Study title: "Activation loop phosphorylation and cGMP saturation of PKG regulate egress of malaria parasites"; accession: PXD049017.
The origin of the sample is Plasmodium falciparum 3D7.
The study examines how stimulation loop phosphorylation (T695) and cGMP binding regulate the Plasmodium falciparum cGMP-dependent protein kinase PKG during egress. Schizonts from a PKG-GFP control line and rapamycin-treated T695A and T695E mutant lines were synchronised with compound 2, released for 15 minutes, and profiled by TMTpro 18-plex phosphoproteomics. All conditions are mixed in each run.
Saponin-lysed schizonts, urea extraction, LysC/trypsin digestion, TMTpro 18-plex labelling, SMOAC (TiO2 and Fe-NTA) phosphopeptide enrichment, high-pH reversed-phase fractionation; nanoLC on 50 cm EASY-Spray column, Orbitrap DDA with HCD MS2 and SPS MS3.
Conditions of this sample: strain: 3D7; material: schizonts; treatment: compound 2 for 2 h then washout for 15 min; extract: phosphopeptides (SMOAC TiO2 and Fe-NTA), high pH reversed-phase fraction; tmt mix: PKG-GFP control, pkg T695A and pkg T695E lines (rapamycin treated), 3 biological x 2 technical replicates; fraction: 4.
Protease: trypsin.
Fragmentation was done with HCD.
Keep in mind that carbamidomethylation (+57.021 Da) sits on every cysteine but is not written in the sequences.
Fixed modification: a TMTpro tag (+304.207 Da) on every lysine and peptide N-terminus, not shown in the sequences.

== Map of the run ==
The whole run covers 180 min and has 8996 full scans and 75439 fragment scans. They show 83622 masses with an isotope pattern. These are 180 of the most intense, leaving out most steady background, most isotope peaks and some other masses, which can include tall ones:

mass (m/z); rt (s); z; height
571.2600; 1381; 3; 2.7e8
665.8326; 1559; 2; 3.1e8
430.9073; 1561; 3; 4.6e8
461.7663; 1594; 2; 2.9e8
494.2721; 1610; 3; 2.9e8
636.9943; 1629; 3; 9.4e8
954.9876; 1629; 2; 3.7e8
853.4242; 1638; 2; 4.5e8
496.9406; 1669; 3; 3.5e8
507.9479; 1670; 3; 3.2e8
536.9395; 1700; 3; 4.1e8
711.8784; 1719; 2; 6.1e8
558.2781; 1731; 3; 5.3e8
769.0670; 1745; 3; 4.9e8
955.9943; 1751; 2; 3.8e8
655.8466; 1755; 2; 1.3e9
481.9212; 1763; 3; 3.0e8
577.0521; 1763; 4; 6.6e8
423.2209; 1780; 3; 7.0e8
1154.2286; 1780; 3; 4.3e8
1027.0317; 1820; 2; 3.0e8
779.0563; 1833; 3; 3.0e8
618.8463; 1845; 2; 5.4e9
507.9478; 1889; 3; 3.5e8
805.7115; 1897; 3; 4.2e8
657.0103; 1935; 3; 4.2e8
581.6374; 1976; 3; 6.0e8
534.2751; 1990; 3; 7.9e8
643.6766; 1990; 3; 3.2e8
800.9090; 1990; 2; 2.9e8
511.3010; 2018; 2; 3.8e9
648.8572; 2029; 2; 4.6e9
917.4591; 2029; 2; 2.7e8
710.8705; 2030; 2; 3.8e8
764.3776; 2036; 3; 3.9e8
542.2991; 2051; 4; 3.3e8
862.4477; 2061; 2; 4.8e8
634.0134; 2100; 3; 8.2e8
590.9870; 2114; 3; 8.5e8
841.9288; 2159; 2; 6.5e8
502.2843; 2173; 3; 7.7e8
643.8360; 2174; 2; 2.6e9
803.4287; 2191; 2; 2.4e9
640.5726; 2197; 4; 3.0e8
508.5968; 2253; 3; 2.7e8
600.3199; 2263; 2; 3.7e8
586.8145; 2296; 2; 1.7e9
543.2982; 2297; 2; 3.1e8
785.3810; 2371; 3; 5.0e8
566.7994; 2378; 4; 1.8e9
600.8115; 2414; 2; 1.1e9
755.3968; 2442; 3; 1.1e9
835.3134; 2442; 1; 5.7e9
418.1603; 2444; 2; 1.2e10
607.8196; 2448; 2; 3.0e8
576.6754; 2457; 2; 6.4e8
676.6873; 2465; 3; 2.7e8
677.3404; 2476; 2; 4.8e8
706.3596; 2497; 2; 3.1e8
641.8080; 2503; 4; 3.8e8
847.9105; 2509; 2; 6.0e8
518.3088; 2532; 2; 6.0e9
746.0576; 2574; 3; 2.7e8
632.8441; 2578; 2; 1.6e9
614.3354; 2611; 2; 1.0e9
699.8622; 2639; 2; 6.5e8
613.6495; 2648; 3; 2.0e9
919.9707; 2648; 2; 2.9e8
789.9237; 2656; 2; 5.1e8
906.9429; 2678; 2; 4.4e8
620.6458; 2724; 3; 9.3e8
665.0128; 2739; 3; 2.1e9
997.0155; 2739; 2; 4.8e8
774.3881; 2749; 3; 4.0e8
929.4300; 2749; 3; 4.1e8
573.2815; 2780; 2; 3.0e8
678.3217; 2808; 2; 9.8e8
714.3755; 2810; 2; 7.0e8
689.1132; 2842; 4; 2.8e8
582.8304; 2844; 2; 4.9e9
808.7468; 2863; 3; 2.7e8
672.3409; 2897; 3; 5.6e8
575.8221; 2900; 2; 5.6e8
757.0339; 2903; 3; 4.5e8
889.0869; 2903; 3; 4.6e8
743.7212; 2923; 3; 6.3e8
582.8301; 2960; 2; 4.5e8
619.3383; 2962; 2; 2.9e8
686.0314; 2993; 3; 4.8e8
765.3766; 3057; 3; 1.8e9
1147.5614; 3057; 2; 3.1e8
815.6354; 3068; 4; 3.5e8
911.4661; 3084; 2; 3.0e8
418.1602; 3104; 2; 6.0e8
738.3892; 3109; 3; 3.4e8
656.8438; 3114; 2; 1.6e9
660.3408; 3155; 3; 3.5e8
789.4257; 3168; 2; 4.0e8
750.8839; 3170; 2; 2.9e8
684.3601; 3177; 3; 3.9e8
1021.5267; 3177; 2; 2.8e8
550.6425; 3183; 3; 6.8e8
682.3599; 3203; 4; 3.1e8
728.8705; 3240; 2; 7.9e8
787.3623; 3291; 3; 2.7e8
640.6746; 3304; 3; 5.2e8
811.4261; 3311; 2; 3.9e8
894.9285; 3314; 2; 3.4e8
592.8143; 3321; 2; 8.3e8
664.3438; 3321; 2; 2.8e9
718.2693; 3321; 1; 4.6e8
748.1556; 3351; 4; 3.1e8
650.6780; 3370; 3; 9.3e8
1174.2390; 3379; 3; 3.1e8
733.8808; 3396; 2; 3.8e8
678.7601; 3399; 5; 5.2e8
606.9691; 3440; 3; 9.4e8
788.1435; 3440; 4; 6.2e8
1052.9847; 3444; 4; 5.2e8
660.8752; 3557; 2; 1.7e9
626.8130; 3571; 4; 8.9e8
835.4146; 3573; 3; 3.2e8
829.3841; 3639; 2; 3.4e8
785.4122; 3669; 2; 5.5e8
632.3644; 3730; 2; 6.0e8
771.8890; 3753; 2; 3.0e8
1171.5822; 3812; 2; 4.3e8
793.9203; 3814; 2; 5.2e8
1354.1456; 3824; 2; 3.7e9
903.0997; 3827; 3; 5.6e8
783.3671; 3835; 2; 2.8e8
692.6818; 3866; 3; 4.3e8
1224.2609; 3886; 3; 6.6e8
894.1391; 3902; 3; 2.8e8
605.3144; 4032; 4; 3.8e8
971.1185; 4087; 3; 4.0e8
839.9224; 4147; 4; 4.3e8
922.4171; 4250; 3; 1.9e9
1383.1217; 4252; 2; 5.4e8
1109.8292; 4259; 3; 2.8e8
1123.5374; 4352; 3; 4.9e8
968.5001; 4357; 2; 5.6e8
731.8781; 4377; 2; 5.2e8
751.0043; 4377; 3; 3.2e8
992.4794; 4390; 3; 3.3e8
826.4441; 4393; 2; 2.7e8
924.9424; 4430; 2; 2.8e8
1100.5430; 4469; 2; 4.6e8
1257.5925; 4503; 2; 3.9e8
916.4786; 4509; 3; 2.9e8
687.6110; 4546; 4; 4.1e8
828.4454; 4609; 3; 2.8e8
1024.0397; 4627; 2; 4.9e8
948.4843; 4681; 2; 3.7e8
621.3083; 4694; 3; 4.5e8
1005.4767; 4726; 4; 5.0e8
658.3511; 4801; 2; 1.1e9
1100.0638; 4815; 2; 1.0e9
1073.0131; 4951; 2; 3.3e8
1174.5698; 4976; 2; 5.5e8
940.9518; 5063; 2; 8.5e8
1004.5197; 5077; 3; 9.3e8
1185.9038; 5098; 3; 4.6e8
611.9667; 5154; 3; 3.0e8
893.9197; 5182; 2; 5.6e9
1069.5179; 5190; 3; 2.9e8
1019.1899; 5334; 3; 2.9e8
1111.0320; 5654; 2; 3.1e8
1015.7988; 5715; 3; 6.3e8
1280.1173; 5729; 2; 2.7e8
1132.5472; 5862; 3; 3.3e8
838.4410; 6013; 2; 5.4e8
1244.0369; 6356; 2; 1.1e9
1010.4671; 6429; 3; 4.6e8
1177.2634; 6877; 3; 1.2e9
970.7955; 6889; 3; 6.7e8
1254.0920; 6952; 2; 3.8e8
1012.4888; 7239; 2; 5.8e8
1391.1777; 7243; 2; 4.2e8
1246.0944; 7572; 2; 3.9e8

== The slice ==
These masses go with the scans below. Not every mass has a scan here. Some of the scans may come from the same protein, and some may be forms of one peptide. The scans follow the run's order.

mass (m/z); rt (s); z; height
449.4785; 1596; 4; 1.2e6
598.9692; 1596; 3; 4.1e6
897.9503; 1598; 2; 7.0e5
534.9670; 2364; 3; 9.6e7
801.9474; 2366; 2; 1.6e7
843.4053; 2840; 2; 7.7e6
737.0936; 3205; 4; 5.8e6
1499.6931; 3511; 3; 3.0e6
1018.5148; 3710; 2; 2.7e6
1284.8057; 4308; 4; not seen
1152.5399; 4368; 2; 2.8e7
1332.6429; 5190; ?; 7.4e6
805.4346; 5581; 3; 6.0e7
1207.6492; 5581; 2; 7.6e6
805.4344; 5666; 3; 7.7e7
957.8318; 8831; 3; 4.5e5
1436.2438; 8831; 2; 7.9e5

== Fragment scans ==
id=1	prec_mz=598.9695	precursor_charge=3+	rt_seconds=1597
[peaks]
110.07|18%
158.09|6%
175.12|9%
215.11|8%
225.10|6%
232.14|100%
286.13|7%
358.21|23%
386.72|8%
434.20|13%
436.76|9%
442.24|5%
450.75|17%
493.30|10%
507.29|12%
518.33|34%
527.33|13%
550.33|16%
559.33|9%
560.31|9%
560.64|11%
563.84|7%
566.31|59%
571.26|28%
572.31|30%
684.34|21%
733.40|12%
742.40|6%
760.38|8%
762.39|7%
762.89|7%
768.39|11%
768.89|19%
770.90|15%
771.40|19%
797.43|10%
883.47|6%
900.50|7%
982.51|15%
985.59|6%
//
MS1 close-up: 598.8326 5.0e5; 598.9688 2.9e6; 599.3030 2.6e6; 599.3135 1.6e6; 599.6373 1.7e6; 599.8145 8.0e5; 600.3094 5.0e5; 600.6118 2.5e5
Ranked matches:
1. RNGT[Phospho]GQIIHSDGR: near certain, 99%
Peak annotations: 110.07: Imm-H | 158.09: y1-NH3 | 175.12: y1 | 215.11: y2-NH3 | 225.10: int(HS) | 232.14: y2 | 286.13: y5(2+) | 358.21: b4-H3PO4(2+) | 386.72: b5-H3PO4(2+) | 434.20: y4 | 450.75: b6-H3PO4(2+) | 507.29: b7-H3PO4(2+) | 563.84: b8-H3PO4(2+) | 566.31: prec-H3PO4(3+) | 571.26: y5 | 684.34: y6 | 733.40: b11-H3PO4(2+) | 797.43: y7 | 900.50: b6-H3PO4 | 982.51: y9

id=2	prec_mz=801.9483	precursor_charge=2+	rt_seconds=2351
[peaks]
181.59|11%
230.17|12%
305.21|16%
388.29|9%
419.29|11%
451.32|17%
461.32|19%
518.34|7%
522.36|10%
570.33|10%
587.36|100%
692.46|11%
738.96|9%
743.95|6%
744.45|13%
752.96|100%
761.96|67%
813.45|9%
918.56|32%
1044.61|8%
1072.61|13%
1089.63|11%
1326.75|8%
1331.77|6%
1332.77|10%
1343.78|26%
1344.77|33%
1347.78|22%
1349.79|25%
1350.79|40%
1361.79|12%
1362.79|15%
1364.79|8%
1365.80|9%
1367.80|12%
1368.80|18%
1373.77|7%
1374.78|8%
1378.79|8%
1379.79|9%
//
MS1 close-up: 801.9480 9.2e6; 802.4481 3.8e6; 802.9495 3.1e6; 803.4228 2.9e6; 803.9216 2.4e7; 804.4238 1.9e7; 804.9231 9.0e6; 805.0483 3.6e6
Ranked matches:
1. RGS[Phospho]PEGLAK: near certain, 99%
Peak annotations: 305.21: cleaved tag | 451.32: y1 | 461.32: b1 | 518.34: b2 | 522.36: y2 | 587.36: b3-H3PO4 | 692.46: y4 | 752.96: prec-H3PO4(2+) | 813.45: b5-H3PO4 | 918.56: y6 | 1044.61: y8-H3PO4

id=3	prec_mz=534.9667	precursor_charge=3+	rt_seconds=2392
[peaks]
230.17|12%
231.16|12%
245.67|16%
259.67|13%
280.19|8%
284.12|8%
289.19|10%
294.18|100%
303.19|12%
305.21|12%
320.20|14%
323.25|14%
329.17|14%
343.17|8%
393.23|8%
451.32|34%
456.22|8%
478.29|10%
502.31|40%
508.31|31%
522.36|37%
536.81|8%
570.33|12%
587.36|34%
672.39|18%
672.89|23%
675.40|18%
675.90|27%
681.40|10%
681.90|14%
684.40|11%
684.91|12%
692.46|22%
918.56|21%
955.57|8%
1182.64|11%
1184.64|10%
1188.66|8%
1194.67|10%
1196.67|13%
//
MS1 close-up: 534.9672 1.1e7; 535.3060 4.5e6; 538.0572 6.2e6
The same neutral mass as scan 2, in a different charge state. Shared peaks include that scan's y1, y2, y4 and y6.
Ranked matches:
1. RGS[Phospho]PEGLAK: near certain, 99%
Peak annotations: 231.16: b1(2+) | 259.67: b2(2+) | 284.12: int(PEG) | 294.18: b3-H3PO4(2+) | 305.21: cleaved tag | 343.17: b3(2+) | 451.32: y1 | 456.22: b5(2+) | 502.31: prec-H3PO4(3+) | 522.36: y2 | 587.36: b3-H3PO4 | 684.40: b4-H3PO4 | 692.46: y4 | 918.56: y6

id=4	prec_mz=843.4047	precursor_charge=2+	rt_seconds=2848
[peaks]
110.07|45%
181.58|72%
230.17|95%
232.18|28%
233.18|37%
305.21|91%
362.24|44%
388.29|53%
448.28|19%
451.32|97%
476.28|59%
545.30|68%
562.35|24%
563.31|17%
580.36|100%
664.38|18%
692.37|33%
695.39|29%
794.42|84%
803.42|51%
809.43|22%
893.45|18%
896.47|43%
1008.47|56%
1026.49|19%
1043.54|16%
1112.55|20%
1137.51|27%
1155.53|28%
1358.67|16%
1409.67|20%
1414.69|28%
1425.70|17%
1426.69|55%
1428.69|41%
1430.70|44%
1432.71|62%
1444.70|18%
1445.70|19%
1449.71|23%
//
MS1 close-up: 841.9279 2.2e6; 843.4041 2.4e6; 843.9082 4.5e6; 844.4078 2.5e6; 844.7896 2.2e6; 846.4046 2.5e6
Ranked matches:
1. GNS[Phospho]FSNDEK: near certain, 98%
Peak annotations: 305.21: cleaved tag | 362.24: b1 | 448.28: a2 | 451.32: y1 | 476.28: b2 | 545.30: b3-H3PO4 | 562.35: y2-H2O | 580.36: y2 | 692.37: b4-H3PO4 | 695.39: y3 | 794.42: prec-H3PO4(2+) | 809.43: y4 | 893.45: b6-H3PO4 | 896.47: y5 | 1008.47: b7-H3PO4 | 1043.54: y6 | 1112.55: y7-H3PO4 | 1137.51: b8-H3PO4

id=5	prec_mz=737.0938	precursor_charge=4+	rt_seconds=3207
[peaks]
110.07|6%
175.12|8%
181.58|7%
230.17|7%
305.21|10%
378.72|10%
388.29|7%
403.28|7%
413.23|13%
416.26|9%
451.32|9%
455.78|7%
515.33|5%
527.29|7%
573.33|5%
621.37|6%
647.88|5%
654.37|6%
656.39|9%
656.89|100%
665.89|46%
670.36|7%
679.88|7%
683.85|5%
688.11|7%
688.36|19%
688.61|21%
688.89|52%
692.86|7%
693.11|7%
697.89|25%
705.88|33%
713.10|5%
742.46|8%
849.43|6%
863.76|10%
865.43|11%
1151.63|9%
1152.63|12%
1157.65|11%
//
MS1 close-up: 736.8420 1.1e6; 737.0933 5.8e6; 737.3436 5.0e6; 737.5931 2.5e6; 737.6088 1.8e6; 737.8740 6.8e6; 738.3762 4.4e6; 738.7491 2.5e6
Ranked matches:
1. REPS[Phospho]S[Phospho]IDCNDSYHDVVRK: toss-up, 50%
Peak annotations: 110.07: Imm-H | 305.21: cleaved tag | 378.72: b4-H3PO4(2+) | 403.28: y4(2+) | 451.32: y1 | 573.33: b2-NH3 | 654.37: y8(2+)

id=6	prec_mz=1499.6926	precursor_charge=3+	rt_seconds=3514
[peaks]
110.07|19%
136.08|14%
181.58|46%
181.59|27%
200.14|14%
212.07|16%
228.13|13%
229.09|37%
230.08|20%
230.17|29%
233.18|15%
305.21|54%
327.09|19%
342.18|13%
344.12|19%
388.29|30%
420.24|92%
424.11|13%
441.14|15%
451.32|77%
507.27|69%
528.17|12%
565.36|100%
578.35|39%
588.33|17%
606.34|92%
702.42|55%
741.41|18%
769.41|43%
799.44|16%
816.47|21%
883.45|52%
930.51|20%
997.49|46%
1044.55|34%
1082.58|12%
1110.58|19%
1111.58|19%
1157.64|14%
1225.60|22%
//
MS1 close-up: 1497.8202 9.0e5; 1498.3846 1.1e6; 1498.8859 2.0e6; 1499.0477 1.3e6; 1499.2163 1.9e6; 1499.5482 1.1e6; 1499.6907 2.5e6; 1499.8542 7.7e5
Ranked matches:
1. DSVYNNLDSNDNNINSNDNNINNNDNNLNNNHNK isolated at M+1: very likely, 90%
Peak annotations: 110.07: Imm-H | 136.08: Imm-Y | 200.14: int(NL-CO) | 228.13: int(NL) | 229.09: int(NN) | 230.08: int(ND) | 305.21: cleaved tag | 342.18: int(NNL) | 344.12: int(NDN) | 420.24: b1 | 451.32: y1 | 507.27: b2 | 565.36: y2 | 578.35: a3 | 588.33: b3-H2O | 606.34: b3 | 702.42: y3 | 741.41: a4 | 769.41: b4 | 799.44: y4-NH3 | 816.47: y4 | 883.45: b5 | 930.51: y5 | 997.49: b6 | 1044.55: y6 | 1082.58: a7 | 1110.58: b7 | 1111.58: b7 isotope | 1157.64: y7 | 1225.60: b8

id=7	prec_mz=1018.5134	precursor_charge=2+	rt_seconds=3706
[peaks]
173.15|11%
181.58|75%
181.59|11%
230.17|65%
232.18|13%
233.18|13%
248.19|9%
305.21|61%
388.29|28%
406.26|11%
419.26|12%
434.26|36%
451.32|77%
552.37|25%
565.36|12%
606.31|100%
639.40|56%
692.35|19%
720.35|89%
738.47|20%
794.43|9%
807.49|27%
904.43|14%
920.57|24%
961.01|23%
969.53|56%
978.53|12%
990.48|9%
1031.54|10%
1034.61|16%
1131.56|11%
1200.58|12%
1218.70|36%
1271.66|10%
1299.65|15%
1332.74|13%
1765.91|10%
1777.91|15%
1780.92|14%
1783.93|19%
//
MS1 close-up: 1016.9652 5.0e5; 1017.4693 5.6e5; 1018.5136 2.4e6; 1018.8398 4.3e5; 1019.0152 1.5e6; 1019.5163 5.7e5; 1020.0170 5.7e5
Ranked matches:
1. EGDNPSNIS[Phospho]VSTK: near certain, 99%
Peak annotations: 305.21: cleaved tag | 406.26: a1 | 434.26: b1 | 451.32: y1 | 552.37: y2 | 606.31: b3 | 639.40: y3 | 692.35: a4 | 720.35: b4 | 738.47: y4 | 807.49: y5-H3PO4 | 904.43: b6 | 920.57: y6-H3PO4 | 969.53: prec-H3PO4(2+) | 1034.61: y7-H3PO4 | 1131.56: b8 | 1200.58: b9-H3PO4 | 1218.70: y9-H3PO4 | 1299.65: b10-H3PO4 | 1332.74: y10-H3PO4

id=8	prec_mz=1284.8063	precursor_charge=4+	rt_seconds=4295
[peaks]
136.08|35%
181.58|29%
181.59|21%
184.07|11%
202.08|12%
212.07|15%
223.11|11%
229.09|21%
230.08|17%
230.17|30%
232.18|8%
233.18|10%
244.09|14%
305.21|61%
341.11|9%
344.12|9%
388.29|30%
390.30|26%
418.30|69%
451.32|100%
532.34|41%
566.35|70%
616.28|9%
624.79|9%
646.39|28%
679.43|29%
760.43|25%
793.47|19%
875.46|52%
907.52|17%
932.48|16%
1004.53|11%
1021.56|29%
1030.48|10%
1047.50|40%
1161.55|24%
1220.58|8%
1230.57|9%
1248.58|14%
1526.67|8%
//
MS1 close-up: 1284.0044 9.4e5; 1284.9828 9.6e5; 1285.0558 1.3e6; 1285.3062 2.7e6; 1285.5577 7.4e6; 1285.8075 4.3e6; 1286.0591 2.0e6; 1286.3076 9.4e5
Ranked matches: unknown

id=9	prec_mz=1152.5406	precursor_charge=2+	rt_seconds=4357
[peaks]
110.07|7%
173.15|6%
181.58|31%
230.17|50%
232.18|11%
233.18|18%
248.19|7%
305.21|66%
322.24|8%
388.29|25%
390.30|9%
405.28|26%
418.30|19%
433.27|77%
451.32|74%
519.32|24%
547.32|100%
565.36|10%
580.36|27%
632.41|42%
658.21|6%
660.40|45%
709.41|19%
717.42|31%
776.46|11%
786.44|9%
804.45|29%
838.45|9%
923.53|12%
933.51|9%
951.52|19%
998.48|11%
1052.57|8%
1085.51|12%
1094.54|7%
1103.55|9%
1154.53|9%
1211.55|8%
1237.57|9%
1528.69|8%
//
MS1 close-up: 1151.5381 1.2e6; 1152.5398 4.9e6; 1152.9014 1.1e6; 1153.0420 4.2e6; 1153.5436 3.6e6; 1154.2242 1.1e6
Ranked matches:
1. QNIGSFTS[Phospho]SCEEEK: very likely, 95%
Peak annotations: 305.21: cleaved tag | 405.28: a1 | 433.27: b1 | 451.32: y1 | 519.32: a2 | 547.32: b2 | 580.36: y2 | 632.41: a3 | 660.40: b3 | 709.41: y3 | 717.42: b4 | 776.46: a5 | 786.44: b5-H2O | 804.45: b5 | 838.45: y4 | 923.53: a6 | 933.51: b6-H2O | 951.52: b6 | 998.48: y5 | 1052.57: b7 | 1085.51: y6 | 1103.55: prec-H3PO4(2+) | 1154.53: y7-H3PO4

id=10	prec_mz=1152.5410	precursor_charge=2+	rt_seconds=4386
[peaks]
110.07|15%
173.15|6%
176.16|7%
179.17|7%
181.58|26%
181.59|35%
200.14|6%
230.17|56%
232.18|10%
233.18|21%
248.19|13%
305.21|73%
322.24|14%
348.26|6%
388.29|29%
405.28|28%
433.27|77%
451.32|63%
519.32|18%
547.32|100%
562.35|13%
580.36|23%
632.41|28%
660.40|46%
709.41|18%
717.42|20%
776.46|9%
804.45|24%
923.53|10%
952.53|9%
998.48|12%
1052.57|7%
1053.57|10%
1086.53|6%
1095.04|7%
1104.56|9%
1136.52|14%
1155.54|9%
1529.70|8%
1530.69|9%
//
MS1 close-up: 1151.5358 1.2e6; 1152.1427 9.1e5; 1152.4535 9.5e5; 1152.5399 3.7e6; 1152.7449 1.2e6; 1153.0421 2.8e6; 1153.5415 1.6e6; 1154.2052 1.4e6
The same precursor as scan 9 and at about the same time. A modification may sit on another residue here, which would move the fragments between the two sites. Shared peaks include scan 9's b3, b4, b5, b7, y1, y2, y3 and y5.
Ranked matches:
1. QNIGSFTSS[Phospho]CEEEK: toss-up, 60%
2. QNIGSFTS[Phospho]SCEEEK: long shot, 35%
These differ only in where the modification sits.
Peak annotations for the first candidate: 305.21: cleaved tag | 405.28: a1 | 433.27: b1 | 451.32: y1 | 519.32: a2 | 547.32: b2 | 562.35: y2-H2O | 580.36: y2 | 632.41: a3 | 660.40: b3 | 709.41: y3 | 717.42: b4 | 776.46: a5 | 804.45: b5 | 998.48: y5 | 1052.57: b7

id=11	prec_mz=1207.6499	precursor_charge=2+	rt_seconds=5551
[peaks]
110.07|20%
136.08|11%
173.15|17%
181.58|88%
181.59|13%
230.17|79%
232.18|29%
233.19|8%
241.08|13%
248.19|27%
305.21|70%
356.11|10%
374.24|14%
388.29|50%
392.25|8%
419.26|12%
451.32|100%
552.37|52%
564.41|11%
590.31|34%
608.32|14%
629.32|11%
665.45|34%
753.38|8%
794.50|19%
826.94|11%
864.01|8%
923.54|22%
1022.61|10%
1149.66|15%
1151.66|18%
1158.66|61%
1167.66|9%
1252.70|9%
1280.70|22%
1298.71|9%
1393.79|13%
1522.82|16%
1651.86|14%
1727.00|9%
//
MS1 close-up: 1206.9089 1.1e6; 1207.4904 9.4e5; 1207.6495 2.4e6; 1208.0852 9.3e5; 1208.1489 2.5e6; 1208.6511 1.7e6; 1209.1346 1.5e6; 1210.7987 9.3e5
Ranked matches:
1. ST[Phospho]DKEEIEELTK: likely, 75%
2. S[Phospho]TDKEEIEELTK: long shot, 25%
These differ only in where the modification sits.
Peak annotations for the first candidate: 305.21: cleaved tag | 392.25: b1 | 451.32: y1 | 552.37: y2 | 590.31: b3-H3PO4 | 665.45: y3 | 794.50: y4 | 864.01: y9(2+) | 923.54: y5 | 1022.61: b4-H3PO4 | 1151.66: b5-H3PO4 | 1158.66: prec-H3PO4(2+) | 1280.70: b6-H3PO4 | 1393.79: b7-H3PO4 | 1522.82: b8-H3PO4 | 1651.86: b9-H3PO4 | 1727.00: y9

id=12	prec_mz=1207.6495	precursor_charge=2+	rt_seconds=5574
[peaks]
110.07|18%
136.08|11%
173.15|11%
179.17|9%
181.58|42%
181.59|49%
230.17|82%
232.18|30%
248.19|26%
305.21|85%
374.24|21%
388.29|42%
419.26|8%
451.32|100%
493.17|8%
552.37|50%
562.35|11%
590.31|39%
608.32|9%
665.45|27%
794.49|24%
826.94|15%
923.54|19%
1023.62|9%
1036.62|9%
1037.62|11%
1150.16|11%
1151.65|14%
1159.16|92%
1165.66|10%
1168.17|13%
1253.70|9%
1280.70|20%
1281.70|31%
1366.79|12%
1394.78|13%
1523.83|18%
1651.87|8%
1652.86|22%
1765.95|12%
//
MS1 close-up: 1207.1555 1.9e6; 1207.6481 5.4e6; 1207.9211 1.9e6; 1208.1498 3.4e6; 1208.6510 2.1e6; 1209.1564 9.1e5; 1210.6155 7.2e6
Ranked matches:
1. S[Phospho]TDKEEIEELTK: very likely, 90%
2. ST[Phospho]DKEEIEELTK: long shot, 10%
These differ only in where the modification sits.
Peak annotations for the first candidate: 305.21: cleaved tag | 451.32: y1 | 552.37: y2 | 590.31: b3-H3PO4 | 665.45: y3 | 794.49: y4 | 923.54: y5 | 1036.62: y6 | 1151.65: b5-H3PO4 | 1165.66: y7 | 1280.70: b6-H3PO4 | 1281.70: b6-H3PO4 isotope | 1651.87: b9-H3PO4

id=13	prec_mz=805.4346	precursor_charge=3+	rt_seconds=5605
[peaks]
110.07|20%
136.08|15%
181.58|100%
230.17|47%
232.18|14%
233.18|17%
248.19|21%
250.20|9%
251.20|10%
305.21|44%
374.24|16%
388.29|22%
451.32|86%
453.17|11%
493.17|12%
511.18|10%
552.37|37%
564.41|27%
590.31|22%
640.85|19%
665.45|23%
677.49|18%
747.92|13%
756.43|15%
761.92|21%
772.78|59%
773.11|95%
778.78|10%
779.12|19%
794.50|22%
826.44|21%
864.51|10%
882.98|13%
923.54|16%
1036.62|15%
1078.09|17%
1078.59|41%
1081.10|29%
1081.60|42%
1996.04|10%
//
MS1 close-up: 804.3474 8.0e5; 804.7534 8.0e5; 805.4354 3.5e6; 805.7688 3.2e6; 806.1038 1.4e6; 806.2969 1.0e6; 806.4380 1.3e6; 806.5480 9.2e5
Same neutral mass as scan 12, in a different charge state. Shared peaks include scan 12's y1, y2, y3, y4, y5 and y6.
Ranked matches:
1. S[Phospho]TDKEEIEELTK: very likely, 95%
2. ST[Phospho]DKEEIEELTK: long shot, 5%
These differ only in where the modification sits.
Peak annotations for the first candidate: 305.21: cleaved tag | 451.32: y1 | 552.37: y2 | 590.31: b3-H3PO4 | 640.85: b6-H3PO4(2+) | 665.45: y3 | 761.92: b8-H3PO4(2+) | 772.78: prec-H3PO4(3+) | 773.11: prec-H3PO4(3+) isotope | 794.50: y4 | 826.44: b9-H3PO4(2+) | 882.98: b10-H3PO4(2+) | 923.54: y5 | 1036.62: y6

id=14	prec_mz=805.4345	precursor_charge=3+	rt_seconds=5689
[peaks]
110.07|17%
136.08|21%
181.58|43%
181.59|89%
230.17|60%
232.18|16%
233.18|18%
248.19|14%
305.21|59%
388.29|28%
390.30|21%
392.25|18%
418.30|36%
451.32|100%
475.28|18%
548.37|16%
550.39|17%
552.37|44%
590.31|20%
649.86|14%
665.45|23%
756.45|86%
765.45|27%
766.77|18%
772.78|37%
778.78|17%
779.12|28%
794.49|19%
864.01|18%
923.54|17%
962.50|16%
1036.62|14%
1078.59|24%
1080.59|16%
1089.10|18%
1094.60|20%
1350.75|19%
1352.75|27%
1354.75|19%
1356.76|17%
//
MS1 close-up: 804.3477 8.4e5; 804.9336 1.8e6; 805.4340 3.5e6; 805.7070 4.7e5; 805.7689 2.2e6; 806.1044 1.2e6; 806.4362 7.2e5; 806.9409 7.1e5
Same precursor as scan 13. A modification may sit on another residue here, which would move the fragments between the two sites. Recurring here: that scan's y1, y2, y3, y4, y5 and y6.
Ranked matches:
1. ST[Phospho]DKEEIEELTK: very likely, 95%
Peak annotations: 305.21: cleaved tag | 392.25: b1 | 451.32: y1 | 475.28: b2-H3PO4 | 552.37: y2 | 590.31: b3-H3PO4 | 665.45: y3 | 772.78: prec-H3PO4(3+) | 794.49: y4 | 864.01: y9(2+) | 923.54: y5 | 1036.62: y6

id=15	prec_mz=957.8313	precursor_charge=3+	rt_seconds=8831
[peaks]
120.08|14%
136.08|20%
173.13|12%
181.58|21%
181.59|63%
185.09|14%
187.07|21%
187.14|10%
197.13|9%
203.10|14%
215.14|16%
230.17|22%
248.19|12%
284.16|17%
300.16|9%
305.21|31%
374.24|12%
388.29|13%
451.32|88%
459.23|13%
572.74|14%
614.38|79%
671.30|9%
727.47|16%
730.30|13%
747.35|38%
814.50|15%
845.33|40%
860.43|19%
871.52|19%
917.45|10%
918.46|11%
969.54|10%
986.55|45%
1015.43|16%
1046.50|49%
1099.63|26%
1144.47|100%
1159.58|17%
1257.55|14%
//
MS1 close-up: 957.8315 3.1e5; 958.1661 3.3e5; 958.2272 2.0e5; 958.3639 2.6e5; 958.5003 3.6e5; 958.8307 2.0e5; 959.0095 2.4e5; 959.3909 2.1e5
Ranked matches:
1. S[Phospho]EEDLGEITTVTLLN[Deamidated]GSIYK: very likely, 90%
Peak annotations: 136.08: Imm-Y | 185.09: int(TT-H2O) | 187.07: int(GE) | 187.14: int(IT-CO) | 197.13: int(IT-H2O) | 203.10: int(TT) | 215.14: int(IT) | 300.16: int(LGE) | 305.21: cleaved tag | 451.32: y1 | 614.38: y2 | 727.47: y3 | 730.30: b3 | 747.35: b4-H3PO4 | 814.50: y4 | 845.33: b4 | 860.43: b5-H3PO4 | 871.52: y5 | 917.45: b6-H3PO4 | 918.46: b6-H3PO4 isotope | 986.55: y6 | 1015.43: b6 | 1046.50: b7-H3PO4 | 1099.63: y7 | 1144.47: b7 | 1159.58: b8-H3PO4 | 1257.55: b8

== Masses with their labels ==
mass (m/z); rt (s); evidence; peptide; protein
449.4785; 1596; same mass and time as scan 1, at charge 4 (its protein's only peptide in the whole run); RNGT[Phospho]GQIIHSDGR; MORN repeat protein, putative (Q8IKL8) (rests on one peptide)
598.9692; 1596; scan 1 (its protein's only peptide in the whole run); RNGT[Phospho]GQIIHSDGR; MORN repeat protein, putative (Q8IKL8) (rests on one peptide)
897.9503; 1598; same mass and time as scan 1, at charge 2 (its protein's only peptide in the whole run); RNGT[Phospho]GQIIHSDGR; MORN repeat protein, putative (Q8IKL8) (rests on one peptide)
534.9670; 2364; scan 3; RGS[Phospho]PEGLAK; CST complex subunit STN1 (Q8II42)
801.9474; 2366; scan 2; RGS[Phospho]PEGLAK; CST complex subunit STN1 (Q8II42)
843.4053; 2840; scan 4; GNS[Phospho]FSNDEK; Deubiquitinating enzyme MINDY-3/4 conserved domain-containing protein (C6KTE1)
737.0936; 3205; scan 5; REPS[Phospho]S[Phospho]IDCNDSYHDVVRK (only a guess); Deubiquitinating enzyme MINDY-3/4 conserved domain-containing protein (C6KTE1), if the peptide is right
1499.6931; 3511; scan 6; DSVYNNLDSNDNNINSNDNNINNNDNNLNNNHNK isolated at M+1; -
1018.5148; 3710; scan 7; EGDNPSNIS[Phospho]VSTK; DnaJ protein, putative (A0A143ZZE4)
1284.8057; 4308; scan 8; unknown; -
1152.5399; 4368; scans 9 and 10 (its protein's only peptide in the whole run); QNIGSFTS[Phospho]SCEEEK; Uncharacterized protein (Q8IKX7) (rests on one peptide)
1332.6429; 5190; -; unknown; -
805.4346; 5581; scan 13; S[Phospho]TDKEEIEELTK (site uncertain); CST complex subunit STN1 (Q8II42)
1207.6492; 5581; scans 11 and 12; S[Phospho]TDKEEIEELTK (site uncertain); CST complex subunit STN1 (Q8II42)
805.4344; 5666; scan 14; ST[Phospho]DKEEIEELTK; CST complex subunit STN1 (Q8II42)
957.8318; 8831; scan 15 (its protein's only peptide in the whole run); S[Phospho]EEDLGEITTVTLLN[Deamidated]GSIYK; MORN repeat protein, putative (Q8IKL8) (rests on one peptide)
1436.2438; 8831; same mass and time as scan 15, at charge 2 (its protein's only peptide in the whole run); S[Phospho]EEDLGEITTVTLLN[Deamidated]GSIYK; MORN repeat protein, putative (Q8IKL8) (rests on one peptide)

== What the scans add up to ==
- Scans 1 and 15: 2 peptides of MORN repeat protein, putative (PF3D7_1461400, Q8IKL8). These scans cover residues 32-51 and 223-235 of its 322 residues.
- Scans 2, 3, 11, 12, 13 and 14: 2 peptides of CST complex subunit STN1 (PF3D7_1132300, Q8II42). These scans cover residues 19-39 of its 273 residues.